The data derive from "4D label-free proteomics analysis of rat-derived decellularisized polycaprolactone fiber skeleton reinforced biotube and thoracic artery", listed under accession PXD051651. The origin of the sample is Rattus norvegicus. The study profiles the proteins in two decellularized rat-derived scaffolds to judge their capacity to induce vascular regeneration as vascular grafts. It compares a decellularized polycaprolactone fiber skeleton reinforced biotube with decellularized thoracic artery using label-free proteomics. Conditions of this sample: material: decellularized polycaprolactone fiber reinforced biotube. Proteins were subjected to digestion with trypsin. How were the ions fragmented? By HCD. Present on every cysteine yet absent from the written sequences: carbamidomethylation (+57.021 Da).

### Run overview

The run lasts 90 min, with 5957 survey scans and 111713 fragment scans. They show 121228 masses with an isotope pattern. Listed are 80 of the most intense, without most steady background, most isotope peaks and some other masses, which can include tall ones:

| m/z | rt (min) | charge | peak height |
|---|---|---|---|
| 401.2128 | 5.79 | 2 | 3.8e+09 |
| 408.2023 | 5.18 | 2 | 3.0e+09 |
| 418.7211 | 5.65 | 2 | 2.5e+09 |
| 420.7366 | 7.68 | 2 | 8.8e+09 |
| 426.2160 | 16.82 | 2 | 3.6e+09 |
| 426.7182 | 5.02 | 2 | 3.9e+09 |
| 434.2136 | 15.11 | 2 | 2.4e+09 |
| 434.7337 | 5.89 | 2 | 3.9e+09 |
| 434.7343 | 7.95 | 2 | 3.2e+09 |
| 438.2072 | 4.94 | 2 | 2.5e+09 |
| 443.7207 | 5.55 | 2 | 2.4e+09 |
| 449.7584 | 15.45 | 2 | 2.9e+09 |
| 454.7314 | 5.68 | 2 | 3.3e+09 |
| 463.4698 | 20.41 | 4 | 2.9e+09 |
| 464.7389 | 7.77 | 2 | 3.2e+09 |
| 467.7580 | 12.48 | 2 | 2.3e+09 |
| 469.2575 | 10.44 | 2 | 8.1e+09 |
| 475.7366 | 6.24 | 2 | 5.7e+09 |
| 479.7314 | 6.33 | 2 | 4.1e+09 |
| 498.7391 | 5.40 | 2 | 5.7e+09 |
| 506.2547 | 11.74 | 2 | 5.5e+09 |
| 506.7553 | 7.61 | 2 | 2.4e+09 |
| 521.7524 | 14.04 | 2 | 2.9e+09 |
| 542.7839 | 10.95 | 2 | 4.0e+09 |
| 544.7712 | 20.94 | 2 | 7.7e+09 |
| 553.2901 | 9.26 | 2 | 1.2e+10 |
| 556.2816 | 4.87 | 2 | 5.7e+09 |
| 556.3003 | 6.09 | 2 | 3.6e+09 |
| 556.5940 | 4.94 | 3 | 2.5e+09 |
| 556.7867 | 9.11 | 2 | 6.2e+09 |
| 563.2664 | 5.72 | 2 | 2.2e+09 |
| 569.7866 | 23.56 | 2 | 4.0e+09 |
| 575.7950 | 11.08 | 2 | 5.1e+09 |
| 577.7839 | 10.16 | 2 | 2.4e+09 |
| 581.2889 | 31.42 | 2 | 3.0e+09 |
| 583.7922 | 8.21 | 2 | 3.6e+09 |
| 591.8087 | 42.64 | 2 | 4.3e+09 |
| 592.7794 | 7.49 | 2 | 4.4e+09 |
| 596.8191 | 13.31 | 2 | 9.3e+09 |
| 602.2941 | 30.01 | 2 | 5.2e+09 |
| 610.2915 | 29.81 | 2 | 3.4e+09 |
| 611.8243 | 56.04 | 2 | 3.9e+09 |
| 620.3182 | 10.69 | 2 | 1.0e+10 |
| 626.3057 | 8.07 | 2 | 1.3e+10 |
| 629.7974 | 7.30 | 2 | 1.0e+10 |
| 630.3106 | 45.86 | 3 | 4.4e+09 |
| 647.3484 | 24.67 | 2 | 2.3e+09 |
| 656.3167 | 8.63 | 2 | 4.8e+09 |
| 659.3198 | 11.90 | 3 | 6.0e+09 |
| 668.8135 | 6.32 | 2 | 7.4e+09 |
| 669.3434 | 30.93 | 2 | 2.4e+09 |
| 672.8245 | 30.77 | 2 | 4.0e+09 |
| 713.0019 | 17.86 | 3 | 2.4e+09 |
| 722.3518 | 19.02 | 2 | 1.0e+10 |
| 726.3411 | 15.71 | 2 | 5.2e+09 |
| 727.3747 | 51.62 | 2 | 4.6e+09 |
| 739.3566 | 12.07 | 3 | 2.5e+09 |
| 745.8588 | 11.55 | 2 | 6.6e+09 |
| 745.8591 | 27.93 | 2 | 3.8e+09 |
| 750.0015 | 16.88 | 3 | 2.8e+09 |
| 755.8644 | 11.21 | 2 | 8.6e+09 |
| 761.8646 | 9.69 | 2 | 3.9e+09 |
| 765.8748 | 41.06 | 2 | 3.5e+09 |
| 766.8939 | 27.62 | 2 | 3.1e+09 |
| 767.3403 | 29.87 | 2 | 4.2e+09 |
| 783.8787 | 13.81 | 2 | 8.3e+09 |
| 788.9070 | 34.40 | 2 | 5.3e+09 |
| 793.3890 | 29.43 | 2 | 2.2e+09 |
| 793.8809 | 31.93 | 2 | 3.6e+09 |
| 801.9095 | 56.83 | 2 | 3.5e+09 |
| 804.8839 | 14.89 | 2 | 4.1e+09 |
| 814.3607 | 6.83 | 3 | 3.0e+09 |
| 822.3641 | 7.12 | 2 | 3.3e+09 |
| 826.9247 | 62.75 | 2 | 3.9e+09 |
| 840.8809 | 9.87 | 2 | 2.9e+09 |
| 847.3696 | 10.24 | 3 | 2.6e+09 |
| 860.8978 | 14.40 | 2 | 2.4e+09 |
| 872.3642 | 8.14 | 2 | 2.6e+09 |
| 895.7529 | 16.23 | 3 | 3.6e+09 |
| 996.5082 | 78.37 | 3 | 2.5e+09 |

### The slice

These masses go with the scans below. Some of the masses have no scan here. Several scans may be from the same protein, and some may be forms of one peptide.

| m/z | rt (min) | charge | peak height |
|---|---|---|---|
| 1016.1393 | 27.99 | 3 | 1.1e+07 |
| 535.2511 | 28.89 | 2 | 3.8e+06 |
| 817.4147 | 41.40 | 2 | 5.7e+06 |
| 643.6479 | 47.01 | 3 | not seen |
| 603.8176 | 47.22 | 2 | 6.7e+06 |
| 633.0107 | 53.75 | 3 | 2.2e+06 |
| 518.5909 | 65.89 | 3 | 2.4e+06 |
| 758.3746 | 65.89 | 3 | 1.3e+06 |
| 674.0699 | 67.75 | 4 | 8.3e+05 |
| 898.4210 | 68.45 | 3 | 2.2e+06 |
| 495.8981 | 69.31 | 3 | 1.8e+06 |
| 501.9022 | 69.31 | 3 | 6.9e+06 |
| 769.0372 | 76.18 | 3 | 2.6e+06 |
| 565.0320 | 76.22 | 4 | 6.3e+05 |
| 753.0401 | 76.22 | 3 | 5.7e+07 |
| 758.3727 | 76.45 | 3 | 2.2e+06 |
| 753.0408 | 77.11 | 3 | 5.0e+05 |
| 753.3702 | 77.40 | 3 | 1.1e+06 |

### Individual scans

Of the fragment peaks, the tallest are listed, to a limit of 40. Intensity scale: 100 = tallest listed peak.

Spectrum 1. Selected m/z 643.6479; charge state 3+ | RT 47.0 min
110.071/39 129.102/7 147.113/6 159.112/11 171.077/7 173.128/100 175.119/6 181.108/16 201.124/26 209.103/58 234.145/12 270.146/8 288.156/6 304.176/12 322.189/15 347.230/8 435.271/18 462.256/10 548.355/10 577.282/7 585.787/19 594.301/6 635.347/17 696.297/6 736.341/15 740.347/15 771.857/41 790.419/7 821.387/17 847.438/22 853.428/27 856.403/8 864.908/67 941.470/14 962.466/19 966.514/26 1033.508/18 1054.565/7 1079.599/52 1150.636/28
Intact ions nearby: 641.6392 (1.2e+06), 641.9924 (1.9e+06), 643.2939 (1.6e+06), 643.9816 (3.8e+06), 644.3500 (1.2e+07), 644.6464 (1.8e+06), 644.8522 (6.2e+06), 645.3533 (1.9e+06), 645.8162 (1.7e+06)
Ions assigned: a2 (173.128), y15²⁺ (864.908), HA internal (209.103), y13²⁺ (771.857), imm. H (110.071), b2 (201.124), y7 (847.438), y8 (962.466), y10²⁺ (585.787), y9 (1033.508), y14²⁺ (821.387), HA-CO internal (181.108), y12²⁺ (736.341), b3-H2O (270.146), y15-NH3²⁺ (856.403), y6 (790.419), y4 (594.301), b3 (288.156), y1 (175.119)
First choice: SLSVAWDHADGPVQQYR
Certainty: 99%
Source protein: Collagen type XII alpha 1 chain (Col12a1, A0A0G2KAJ7)

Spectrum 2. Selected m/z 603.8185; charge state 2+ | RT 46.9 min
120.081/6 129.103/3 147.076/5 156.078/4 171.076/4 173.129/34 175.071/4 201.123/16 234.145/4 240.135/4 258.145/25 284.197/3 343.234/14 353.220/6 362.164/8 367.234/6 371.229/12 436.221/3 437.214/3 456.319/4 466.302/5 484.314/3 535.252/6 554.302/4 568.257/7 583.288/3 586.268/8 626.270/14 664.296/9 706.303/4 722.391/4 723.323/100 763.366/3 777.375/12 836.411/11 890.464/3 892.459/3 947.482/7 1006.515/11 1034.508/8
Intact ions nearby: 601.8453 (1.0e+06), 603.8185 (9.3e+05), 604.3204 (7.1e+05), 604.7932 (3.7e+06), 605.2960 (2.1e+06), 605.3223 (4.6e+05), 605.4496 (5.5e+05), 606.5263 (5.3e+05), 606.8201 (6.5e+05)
Ions assigned: y6 (723.323), a2 (173.129), b3 (258.145), b2 (201.123), y5 (626.270), a4 (343.234), b4 (371.229), y7 (836.411), y9 (1006.515), y6²⁺ (362.164), PPQNM internal (568.257), b4-H2O (353.220), b5-H2O (466.302), b3-H2O (240.135), y6-NH3 (706.303), y1 (156.078), a5 (456.319), PPQN internal (437.214), GLL internal (284.197), b5 (484.314)
First choice: TVGLLPPQNMH
Certainty: 99%
Source protein: Collagen type XII alpha 1 chain (Col12a1, A0A0G2KAJ7)

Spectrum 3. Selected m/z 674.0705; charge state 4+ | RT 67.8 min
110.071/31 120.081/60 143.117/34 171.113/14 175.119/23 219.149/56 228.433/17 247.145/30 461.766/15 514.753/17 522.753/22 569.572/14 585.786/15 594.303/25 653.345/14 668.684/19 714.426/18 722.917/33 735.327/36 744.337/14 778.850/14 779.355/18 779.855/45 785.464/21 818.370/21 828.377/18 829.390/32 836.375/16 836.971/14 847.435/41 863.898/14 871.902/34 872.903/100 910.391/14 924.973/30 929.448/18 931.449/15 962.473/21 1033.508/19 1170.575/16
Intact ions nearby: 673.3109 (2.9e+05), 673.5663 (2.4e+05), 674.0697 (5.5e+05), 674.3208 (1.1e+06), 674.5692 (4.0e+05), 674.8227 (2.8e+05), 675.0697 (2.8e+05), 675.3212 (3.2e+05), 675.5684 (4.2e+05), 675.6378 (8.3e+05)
Against scan 1, this peptide measures about 764.33 Da heavier. Shared peaks include scan 1's y1, y4, y7, y8, y9 and y10²⁺.
Ions assigned: y15²⁺ (872.903), imm. F (120.081), a2 (219.149), y13²⁺ (779.855), y7 (847.435), y12-H2O²⁺ (735.327), VA-CO internal (143.117), y14²⁺ (829.390), imm. H (110.071), b2 (247.145), y4 (594.303), y1 (175.119), b8-H2O (818.370), y8 (962.473), y9 (1033.508), y16²⁺ (929.448), y10 (1170.575), b8 (836.375), y10²⁺ (585.786), b9-H2O (931.449), y12²⁺ (744.337), VA internal (171.113), y15-H2O²⁺ (863.898)
First choice: VFGETTNSLSVAW(ox)DHADGPVQQYR
Certainty: 70%
Source protein: Collagen type XII alpha 1 chain (Col12a1, A0A0G2KAJ7), if the peptide is right

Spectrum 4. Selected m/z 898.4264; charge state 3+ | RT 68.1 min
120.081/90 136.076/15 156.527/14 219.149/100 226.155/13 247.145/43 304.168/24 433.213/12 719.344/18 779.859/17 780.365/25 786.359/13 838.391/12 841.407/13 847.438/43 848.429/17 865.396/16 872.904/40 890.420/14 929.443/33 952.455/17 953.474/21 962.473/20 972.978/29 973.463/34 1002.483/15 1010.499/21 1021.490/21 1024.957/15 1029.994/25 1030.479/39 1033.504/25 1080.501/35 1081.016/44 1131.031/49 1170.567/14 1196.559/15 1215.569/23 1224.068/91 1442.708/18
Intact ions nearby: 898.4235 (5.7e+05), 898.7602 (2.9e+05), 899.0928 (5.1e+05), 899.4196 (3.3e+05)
Against scan 1, the neutral mass is about 764.34 Da heavier. Shared peaks include that scan's y7, y8 and y9.
Ions assigned: a2 (219.149), y22²⁺ (1224.068), imm. F (120.081), y20²⁺ (1131.031), y7 (847.438), b2 (247.145), y15²⁺ (872.904), y19²⁺ (1080.501), y16²⁺ (929.443), y17²⁺ (972.978), y9 (1033.504), y18²⁺ (1029.994), y13²⁺+i (780.365), b3 (304.168), y22-NH3²⁺ (1215.569), y18-NH3²⁺ (1021.490), y8 (962.473), y13²⁺ (779.859), imm. Y (136.076), y10 (1170.567), b4 (433.213)
First choice: VFGETTNSLSVAW(ox)DHADGPVQQYR
Certainty: 70%
Source protein: Collagen type XII alpha 1 chain (Col12a1, A0A0G2KAJ7), if the peptide is right

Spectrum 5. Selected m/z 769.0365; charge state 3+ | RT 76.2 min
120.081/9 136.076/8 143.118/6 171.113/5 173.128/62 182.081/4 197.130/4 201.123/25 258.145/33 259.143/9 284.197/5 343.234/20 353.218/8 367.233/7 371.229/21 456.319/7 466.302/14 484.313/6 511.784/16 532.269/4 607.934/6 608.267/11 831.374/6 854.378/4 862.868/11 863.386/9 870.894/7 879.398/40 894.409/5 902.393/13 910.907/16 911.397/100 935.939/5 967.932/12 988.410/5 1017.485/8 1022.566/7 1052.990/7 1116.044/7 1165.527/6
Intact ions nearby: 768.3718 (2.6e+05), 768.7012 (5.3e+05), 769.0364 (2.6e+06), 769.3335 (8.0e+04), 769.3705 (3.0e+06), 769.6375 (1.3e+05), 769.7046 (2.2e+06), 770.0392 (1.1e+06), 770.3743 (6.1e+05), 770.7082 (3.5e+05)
Ions assigned: y14²⁺ (911.397), a2 (173.128), y14-CH4SO²⁺ (879.398), b3 (258.145), b2 (201.123), b4 (371.229), a4 (343.234), b5-H2O (466.302), y14-H2O²⁺ (902.393), y15²⁺ (967.932), y13²⁺ (862.868), y2-NH3 (259.143), imm. Y (136.076), b4-H2O (353.218), a5 (456.319), y17²⁺ (1052.990), GL-CO internal (143.118), b5 (484.313), GL internal (171.113), y15-CH4SO²⁺ (935.939), GLL internal (284.197)
First choice: TVGLLPPQNM(ox)HISDEW(diox)YTR
Certainty: 25%
Also possible: TVGLLPP(ox)QNMHISDEW(diox)YTR, probability 10%
Source protein: Collagen type XII alpha 1 chain (Col12a1, A0A0G2KAJ7), if the peptide is right

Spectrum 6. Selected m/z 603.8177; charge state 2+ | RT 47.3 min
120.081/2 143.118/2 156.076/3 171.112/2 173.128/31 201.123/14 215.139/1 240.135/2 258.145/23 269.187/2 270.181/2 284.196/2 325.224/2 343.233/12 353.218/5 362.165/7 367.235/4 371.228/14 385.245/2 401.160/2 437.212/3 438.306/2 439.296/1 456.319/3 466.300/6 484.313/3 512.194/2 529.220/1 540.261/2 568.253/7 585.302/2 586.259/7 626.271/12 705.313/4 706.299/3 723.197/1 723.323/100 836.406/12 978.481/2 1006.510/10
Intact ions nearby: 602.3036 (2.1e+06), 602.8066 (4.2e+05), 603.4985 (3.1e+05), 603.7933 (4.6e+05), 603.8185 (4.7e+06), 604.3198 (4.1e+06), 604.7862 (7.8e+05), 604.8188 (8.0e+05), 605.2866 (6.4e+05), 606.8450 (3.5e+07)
Same precursor as scan 2 and at about the same time. Shared peaks include scan 2's b4, b5, y1, y5, y6, y6²⁺, y7 and y9.
Ions assigned: y6 (723.323), a2 (173.128), b3 (258.145), b2 (201.123), b4 (371.228), y5 (626.271), a4 (343.233), y7 (836.406), y9 (1006.510), y6²⁺ (362.165), PPQNM internal (568.253), b5-H2O (466.300), b4-H2O (353.218), y1 (156.076), a5 (456.319), y6-NH3 (706.299), b5 (484.313), PPQN internal (437.212), GL internal (171.112), GLL internal (284.196), y3 (401.160), VGL internal (270.181), GL-CO internal (143.118), b3-H2O (240.135), y4-NH3 (512.194), y4 (529.220)
First choice: TVGLLPPQNMH
Certainty: 99%
Source protein: Collagen type XII alpha 1 chain (Col12a1, A0A0G2KAJ7)

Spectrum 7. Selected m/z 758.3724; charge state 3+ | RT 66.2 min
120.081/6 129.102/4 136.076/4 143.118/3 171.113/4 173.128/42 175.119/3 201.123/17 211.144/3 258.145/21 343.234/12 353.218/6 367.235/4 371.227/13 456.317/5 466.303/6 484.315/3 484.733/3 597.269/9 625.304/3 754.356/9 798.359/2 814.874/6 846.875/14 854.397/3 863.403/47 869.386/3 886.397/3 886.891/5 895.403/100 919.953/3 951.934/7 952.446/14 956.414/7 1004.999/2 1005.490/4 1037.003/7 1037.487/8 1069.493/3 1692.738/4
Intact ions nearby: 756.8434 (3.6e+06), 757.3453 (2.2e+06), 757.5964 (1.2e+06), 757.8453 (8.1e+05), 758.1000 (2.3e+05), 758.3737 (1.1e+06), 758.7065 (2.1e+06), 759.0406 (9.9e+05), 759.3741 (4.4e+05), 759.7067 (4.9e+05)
Compared with scan 2, this peptide measures about 1066.47 Da heavier. The peaks in common include scan 2's b2, b3, b4 and b5. Shifted by that mass, divided by the ion's charge: that scan's y5 to 1692.738 (y13 here), y6²⁺ to 895.403 (y14²⁺ here).
Ions assigned: y14²⁺ (895.403), y14-CH4SO²⁺ (863.403), a2 (173.128), b3 (258.145), b2 (201.123), y13²⁺ (846.875), b4 (371.227), a4 (343.234), y5 (754.356), y17²⁺ (1037.003), y15²⁺ (951.934), y7 (956.414), y13-CH4SO²⁺ (814.874), b5-H2O (466.303), b4-H2O (353.218), y14-NH3²⁺ (886.891), a5 (456.317), imm. Y (136.076), y13 (1692.738), GL internal (171.113), y14-H2O²⁺ (886.397), b5 (484.315), y4 (625.304), GL-CO internal (143.118), y1 (175.119), y8 (1069.493), LP internal (211.144), y6 (869.386), y12²⁺ (798.359), y17-CH4SO²⁺ (1004.999)
First choice: TVGLLPPQNM(ox)HISDEWYTR
Certainty: 99%
Source protein: Collagen type XII alpha 1 chain (Col12a1, A0A0G2KAJ7)

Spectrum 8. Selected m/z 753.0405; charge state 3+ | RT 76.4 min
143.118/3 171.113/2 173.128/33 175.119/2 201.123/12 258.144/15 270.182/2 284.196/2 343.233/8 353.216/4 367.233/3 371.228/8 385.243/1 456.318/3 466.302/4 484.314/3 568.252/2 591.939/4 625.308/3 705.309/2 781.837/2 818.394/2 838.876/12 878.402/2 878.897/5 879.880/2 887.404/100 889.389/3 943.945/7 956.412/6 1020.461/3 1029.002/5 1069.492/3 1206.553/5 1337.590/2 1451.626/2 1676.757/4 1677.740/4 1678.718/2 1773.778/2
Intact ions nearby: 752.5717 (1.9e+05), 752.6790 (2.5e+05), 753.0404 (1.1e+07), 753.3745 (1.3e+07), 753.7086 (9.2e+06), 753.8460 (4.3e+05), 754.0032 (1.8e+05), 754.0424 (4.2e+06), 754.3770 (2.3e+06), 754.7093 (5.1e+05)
Against scan 7, this peptide measures about 16.00 Da lighter. Shared peaks include scan 7's b2, b3, b4, b5, y1, y4, y7 and y8. Shifted by that mass, divided by the ion's charge: that scan's y13 to 1676.757, y13²⁺ to 838.876, y14²⁺ to 887.404, y15²⁺ to 943.945, y17²⁺ to 1029.002.
Ions assigned: y14²⁺ (887.404), a2 (173.128), b3 (258.144), y13²⁺ (838.876), b2 (201.123), b4 (371.228), a4 (343.233), y15²⁺ (943.945), y7 (956.412), y9 (1206.553), y14-NH3²⁺ (878.897), y17²⁺ (1029.002), y13 (1676.757), b5-H2O (466.302), b4-H2O (353.216), y8 (1069.492), a5 (456.318), b5 (484.314), GL-CO internal (143.118), y4 (625.308), y11 (1451.626), y10 (1337.590), y14-H2O²⁺ (878.402), GLL internal (284.196), PPQNMH internal (705.309), PPQNM internal (568.252), GL internal (171.113), y12-NH3²⁺ (781.837), VGL internal (270.182), y1 (175.119)
First choice: TVGLLPPQNMHISDEWYTR
Certainty: 99%
Source protein: Collagen type XII alpha 1 chain (Col12a1, A0A0G2KAJ7)

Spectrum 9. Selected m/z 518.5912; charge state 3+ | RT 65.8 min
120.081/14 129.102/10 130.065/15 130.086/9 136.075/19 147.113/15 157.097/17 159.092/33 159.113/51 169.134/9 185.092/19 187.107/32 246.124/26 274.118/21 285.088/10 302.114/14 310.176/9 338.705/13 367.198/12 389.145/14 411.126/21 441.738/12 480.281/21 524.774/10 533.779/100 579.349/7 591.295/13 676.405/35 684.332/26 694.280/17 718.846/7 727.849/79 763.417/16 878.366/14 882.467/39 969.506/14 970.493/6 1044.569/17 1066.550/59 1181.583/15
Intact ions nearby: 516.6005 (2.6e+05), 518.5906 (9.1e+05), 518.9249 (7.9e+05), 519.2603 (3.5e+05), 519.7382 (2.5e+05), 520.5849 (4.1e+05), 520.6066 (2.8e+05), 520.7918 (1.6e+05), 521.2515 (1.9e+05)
Ions assigned: none made
First choice: unknown

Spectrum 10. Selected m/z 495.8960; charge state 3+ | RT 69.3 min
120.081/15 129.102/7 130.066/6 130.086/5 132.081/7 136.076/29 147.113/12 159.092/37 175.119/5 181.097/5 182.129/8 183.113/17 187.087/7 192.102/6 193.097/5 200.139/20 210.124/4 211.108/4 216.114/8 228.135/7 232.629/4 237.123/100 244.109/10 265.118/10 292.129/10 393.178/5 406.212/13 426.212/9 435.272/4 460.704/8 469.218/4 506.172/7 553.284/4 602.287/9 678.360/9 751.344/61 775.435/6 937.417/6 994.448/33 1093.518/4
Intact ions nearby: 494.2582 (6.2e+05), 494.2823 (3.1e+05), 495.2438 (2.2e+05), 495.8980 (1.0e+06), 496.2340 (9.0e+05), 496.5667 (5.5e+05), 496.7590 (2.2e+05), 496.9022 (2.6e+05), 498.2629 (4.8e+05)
Ions assigned: a2 (237.123), y6 (751.344), imm. W (159.092), y8 (994.448), imm. Y (136.076), QV-CO internal (200.139), imm. F (120.081), y3 (406.212), y1 (147.113), YQ internal (292.129), b2 (265.118), GW internal (244.109), y10-H2O²⁺ (602.287), y7-NH3²⁺ (460.704), GW-CO internal (216.114), DT(-h2o)FC internal (506.172), y1-H2O (129.102), QV internal (228.135), y7 (937.417), b3 (393.178), y1-NH3 (130.086), y9 (1093.518), y4 (553.284), y7²⁺ (469.218)
First choice: TYQVGWDT(-h2o)FCVK
Certainty: 60%
Also possible: TYQVGWD(-h2o)TFCVK, probability 30%
Source protein: Collagen type XII alpha 1 chain (Col12a1, A0A0G2KAJ7)

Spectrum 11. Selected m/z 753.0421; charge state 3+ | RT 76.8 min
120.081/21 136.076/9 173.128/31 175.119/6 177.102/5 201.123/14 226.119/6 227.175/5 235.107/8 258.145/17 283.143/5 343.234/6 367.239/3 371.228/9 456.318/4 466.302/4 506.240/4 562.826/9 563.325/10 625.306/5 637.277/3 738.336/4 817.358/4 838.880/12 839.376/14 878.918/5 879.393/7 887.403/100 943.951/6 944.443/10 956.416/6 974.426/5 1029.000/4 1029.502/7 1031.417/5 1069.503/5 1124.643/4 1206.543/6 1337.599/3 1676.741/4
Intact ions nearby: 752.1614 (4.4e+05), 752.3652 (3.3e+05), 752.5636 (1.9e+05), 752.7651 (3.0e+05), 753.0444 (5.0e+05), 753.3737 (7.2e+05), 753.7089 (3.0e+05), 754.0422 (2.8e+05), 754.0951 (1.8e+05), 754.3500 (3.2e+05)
Same precursor as scan 8 and at about the same time. Shared peaks include that scan's y8, y9, y10, y13, y13²⁺, y14²⁺, y15²⁺ and y17²⁺.
Ions assigned: y14²⁺ (887.403), a2 (173.128), b3 (258.145), y13²⁺+i (839.376), b2 (201.123), y13²⁺ (838.880), imm. Y (136.076), b4 (371.228), y17²⁺+i (1029.502), y15²⁺ (943.951), a4 (343.234), y1 (175.119), y7 (956.416), PQ internal (226.119), y9 (1206.543), y8 (1069.503), LL internal (227.175), y4 (625.306), b5-H2O (466.302), y17²⁺ (1029.000), y13 (1676.741), y10 (1337.599)
First choice: TVGLLPPQNMHISDEWYTR
Certainty: 99%
Source protein: Collagen type XII alpha 1 chain (Col12a1, A0A0G2KAJ7)

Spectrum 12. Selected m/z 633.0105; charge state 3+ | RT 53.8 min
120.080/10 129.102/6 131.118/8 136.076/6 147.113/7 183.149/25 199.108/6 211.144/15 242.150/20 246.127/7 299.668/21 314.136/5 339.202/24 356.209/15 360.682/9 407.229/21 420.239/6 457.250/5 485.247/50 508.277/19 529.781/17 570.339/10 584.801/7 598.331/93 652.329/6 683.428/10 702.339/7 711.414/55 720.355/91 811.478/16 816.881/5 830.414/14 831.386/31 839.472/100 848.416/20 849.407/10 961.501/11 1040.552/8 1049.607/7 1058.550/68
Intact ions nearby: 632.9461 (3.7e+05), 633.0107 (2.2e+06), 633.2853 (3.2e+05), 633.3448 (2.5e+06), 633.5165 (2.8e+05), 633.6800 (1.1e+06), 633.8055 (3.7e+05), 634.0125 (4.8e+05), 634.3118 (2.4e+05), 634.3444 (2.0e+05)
Ions assigned: b7 (839.472), b5 (598.331), y6 (720.355), y9 (1058.550), b6 (711.414), b4 (485.247), y7-NH3 (831.386), PL-CO internal (183.149), LQP internal (339.202), b5²⁺ (299.668), y3 (407.229), LQ internal (242.150), y7 (848.416), y4 (508.277), y9²⁺ (529.781), a7 (811.478), PL internal (211.144), b6²⁺ (356.209), y8 (961.501), a5 (570.339), y6²⁺ (360.682), b9 (1049.607), y4-NH3²⁺ (246.127), y6-H2O (702.339), y1 (147.113), y10-H2O²⁺ (584.801), PLQPDT internal (652.329), y1-H2O (129.102), imm. Y (136.076), b7²⁺ (420.239), TP internal (199.108), a4 (457.250), PDT internal (314.136)
First choice: RN(deam)NVILQPLQPDTPYK
Certainty: 55%
Also possible: RNN(deam)VILQPLQPDTPYK, probability 40%
Source protein: Collagen type XII alpha 1 chain (Col12a1, A0A0G2KAJ7)

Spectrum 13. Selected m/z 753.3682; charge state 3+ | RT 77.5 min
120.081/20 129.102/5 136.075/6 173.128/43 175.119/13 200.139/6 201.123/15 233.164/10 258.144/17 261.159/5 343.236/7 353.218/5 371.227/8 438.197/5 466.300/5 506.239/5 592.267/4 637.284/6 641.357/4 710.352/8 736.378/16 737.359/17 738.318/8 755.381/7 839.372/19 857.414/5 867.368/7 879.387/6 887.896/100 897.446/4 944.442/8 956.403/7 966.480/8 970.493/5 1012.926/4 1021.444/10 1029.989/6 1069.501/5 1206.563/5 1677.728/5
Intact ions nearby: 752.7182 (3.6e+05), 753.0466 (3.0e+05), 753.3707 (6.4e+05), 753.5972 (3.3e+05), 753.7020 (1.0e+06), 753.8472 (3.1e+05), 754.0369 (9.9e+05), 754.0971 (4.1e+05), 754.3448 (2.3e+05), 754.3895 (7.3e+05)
Against scan 11, the neutral mass is about 0.98 Da heavier. The peaks in common include scan 11's b2, b3, b4, y1, y7, y8 and y9. Moved by the same mass, divided by the ion's charge: scan 11's y13 to 1677.728, y13²⁺ to 839.372, y14²⁺ to 887.896, y15²⁺ to 944.442.
Ions assigned: y14²⁺ (887.896), a2 (173.128), y13²⁺ (839.372), b3 (258.144), b2 (201.123), y1 (175.119), y15²⁺ (944.442), b4 (371.227), y7 (956.403), a4 (343.236), y14-NH3²⁺ (879.387), imm. Y (136.075), PPQN(deam) internal (438.197), y9 (1206.563), y13 (1677.728), y8 (1069.501), b4-H2O (353.218), b5-H2O (466.300)
First choice: TVGLLPPQN(deam)MHISDEWYTR
Certainty: 90%
Also possible: TVGLLPPQ(deam)NMHISDEWYTR, probability 10%
Source protein: Collagen type XII alpha 1 chain (Col12a1, A0A0G2KAJ7)

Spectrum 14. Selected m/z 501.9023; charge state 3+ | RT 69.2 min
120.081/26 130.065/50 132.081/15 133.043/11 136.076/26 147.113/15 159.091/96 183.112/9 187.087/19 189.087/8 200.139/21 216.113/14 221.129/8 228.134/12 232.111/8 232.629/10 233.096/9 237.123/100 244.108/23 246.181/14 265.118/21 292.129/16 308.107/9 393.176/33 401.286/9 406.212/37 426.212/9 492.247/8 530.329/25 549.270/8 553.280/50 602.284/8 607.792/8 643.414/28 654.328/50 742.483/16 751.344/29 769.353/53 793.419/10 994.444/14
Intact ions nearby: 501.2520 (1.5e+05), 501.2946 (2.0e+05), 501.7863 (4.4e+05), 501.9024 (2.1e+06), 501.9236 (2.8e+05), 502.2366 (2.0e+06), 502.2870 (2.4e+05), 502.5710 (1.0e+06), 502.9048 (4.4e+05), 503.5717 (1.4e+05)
Ions assigned: a2 (237.123), imm. W (159.091), y6 (769.353), y5 (654.328), y4 (553.280), y3 (406.212), b3 (393.176), y6-H2O (751.344), imm. F (120.081), imm. Y (136.076), GW internal (244.108), b2 (265.118), QV-CO internal (200.139), YQ internal (292.129), y1 (147.113), y2 (246.181), GW-CO internal (216.113), y8-H2O (994.444), QV internal (228.134), imm. C(cam) (133.043), FC internal (308.107), b4 (492.247), b5 (549.270)
First choice: TYQVGWDTFCVK
Certainty: 99%
Source protein: Collagen type XII alpha 1 chain (Col12a1, A0A0G2KAJ7)

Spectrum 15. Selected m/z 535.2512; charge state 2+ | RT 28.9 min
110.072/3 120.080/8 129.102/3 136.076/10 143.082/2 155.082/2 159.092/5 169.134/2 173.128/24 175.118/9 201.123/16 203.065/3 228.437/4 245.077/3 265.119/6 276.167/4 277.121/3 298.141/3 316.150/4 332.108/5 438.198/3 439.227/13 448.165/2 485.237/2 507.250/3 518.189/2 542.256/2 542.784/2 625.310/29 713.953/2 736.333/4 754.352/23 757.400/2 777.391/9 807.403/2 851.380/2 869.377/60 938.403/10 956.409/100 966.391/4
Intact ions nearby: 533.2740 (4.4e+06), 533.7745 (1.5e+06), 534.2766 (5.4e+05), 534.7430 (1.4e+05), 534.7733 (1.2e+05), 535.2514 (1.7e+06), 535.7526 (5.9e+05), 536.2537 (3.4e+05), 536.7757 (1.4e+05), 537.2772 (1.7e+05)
Compared with scan 8, this peptide measures about 1187.61 Da lighter. Shared peaks include that scan's y1, y4 and y7.
Ions assigned: y7 (956.409), y6 (869.377), y4 (625.310), a2 (173.128), y5 (754.352), b2 (201.123), y3 (439.227), imm. Y (136.076), y7-H2O (938.403), y1 (175.118), YT internal (265.119), SDE internal (332.108), imm. W (159.092), y2 (276.167), b3 (316.150), y5-H2O (736.333), SD internal (203.065), DE internal (245.077), b3-H2O (298.141), SDEW internal (518.189)
First choice: ISDEWYTR
Certainty: 99%
Source protein: Collagen type XII alpha 1 chain (Col12a1, A0A0G2KAJ7)

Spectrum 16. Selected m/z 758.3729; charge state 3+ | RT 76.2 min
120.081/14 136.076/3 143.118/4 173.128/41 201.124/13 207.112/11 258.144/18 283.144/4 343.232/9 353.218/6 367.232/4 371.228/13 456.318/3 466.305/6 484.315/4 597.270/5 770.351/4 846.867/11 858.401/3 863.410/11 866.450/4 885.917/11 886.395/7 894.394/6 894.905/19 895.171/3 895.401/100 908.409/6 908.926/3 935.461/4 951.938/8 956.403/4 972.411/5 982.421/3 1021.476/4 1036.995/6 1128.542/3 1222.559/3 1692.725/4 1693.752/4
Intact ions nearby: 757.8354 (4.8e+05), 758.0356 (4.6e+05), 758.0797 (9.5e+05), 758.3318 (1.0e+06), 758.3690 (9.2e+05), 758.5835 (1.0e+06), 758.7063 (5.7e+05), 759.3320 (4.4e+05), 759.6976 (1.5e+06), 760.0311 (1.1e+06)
The same precursor as scan 7, but 10 min later. Shared peaks include scan 7's b4, b5, y7, y13, y13²⁺, y14²⁺, y15²⁺ and y17²⁺.
Ions assigned: y14²⁺ (895.401), a2 (173.128), b3 (258.144), b4 (371.228), b2 (201.124), y13²⁺ (846.867), a4 (343.232), y15²⁺ (951.938), y14-H2O²⁺ (886.395), y17²⁺ (1036.995), b4-H2O (353.218), b5-H2O (466.305), b5 (484.315), y13 (1692.725), y7 (956.403), a5 (456.318), imm. Y (136.076), b16-H2O²⁺ (908.926)
First choice: TVGLLPPQNM(ox)HISDEWYTR
Certainty: 65%
Also possible: TVGLLPPQNMHISDEW(ox)YTR, probability 25%
Source protein: Collagen type XII alpha 1 chain (Col12a1, A0A0G2KAJ7)

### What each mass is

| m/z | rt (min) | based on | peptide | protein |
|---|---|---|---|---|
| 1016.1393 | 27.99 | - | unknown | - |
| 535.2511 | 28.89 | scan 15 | ISDEWYTR | Col12a1 |
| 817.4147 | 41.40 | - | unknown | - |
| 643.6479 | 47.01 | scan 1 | SLSVAWDHADGPVQQYR | Col12a1 |
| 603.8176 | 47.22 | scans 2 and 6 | TVGLLPPQNMH | Col12a1 |
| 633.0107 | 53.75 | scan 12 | RN(deam)NVILQPLQPDTPYK (site uncertain) | Col12a1 |
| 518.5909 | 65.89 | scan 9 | unknown | - |
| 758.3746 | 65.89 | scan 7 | TVGLLPPQNM(ox)HISDEWYTR | Col12a1 |
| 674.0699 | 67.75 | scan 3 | VFGETTNSLSVAW(ox)DHADGPVQQYR (uncertain) | Col12a1, if the peptide is right |
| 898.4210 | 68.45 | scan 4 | VFGETTNSLSVAW(ox)DHADGPVQQYR (uncertain) | Col12a1, if the peptide is right |
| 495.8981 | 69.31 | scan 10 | TYQVGWDT(-h2o)FCVK (site uncertain) | Col12a1 |
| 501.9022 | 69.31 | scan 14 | TYQVGWDTFCVK | Col12a1 |
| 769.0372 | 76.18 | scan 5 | TVGLLPPQNM(ox)HISDEW(diox)YTR (only a guess) | Col12a1, if the peptide is right |
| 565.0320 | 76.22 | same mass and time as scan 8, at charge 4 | TVGLLPPQNMHISDEWYTR | Col12a1 |
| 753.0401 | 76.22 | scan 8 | TVGLLPPQNMHISDEWYTR | Col12a1 |
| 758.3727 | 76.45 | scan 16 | TVGLLPPQNM(ox)HISDEWYTR (site uncertain) | Col12a1 |
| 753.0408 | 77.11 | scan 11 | TVGLLPPQNMHISDEWYTR | Col12a1 |
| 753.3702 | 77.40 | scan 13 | TVGLLPPQN(deam)MHISDEWYTR (site uncertain) | Col12a1 |

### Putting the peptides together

- Scans 1, 2, 6, 7, 8, 10, 11, 12, 13, 14, 15 and 16: 6 peptides of Collagen type XII alpha 1 chain (Col12a1, A0A0G2KAJ7). These scans cover residues 2041-2057, 2078-2093, 2114-2132 and 2213-2224 of its 3064 residues. Scans 3, 4 and 5 may belong here too.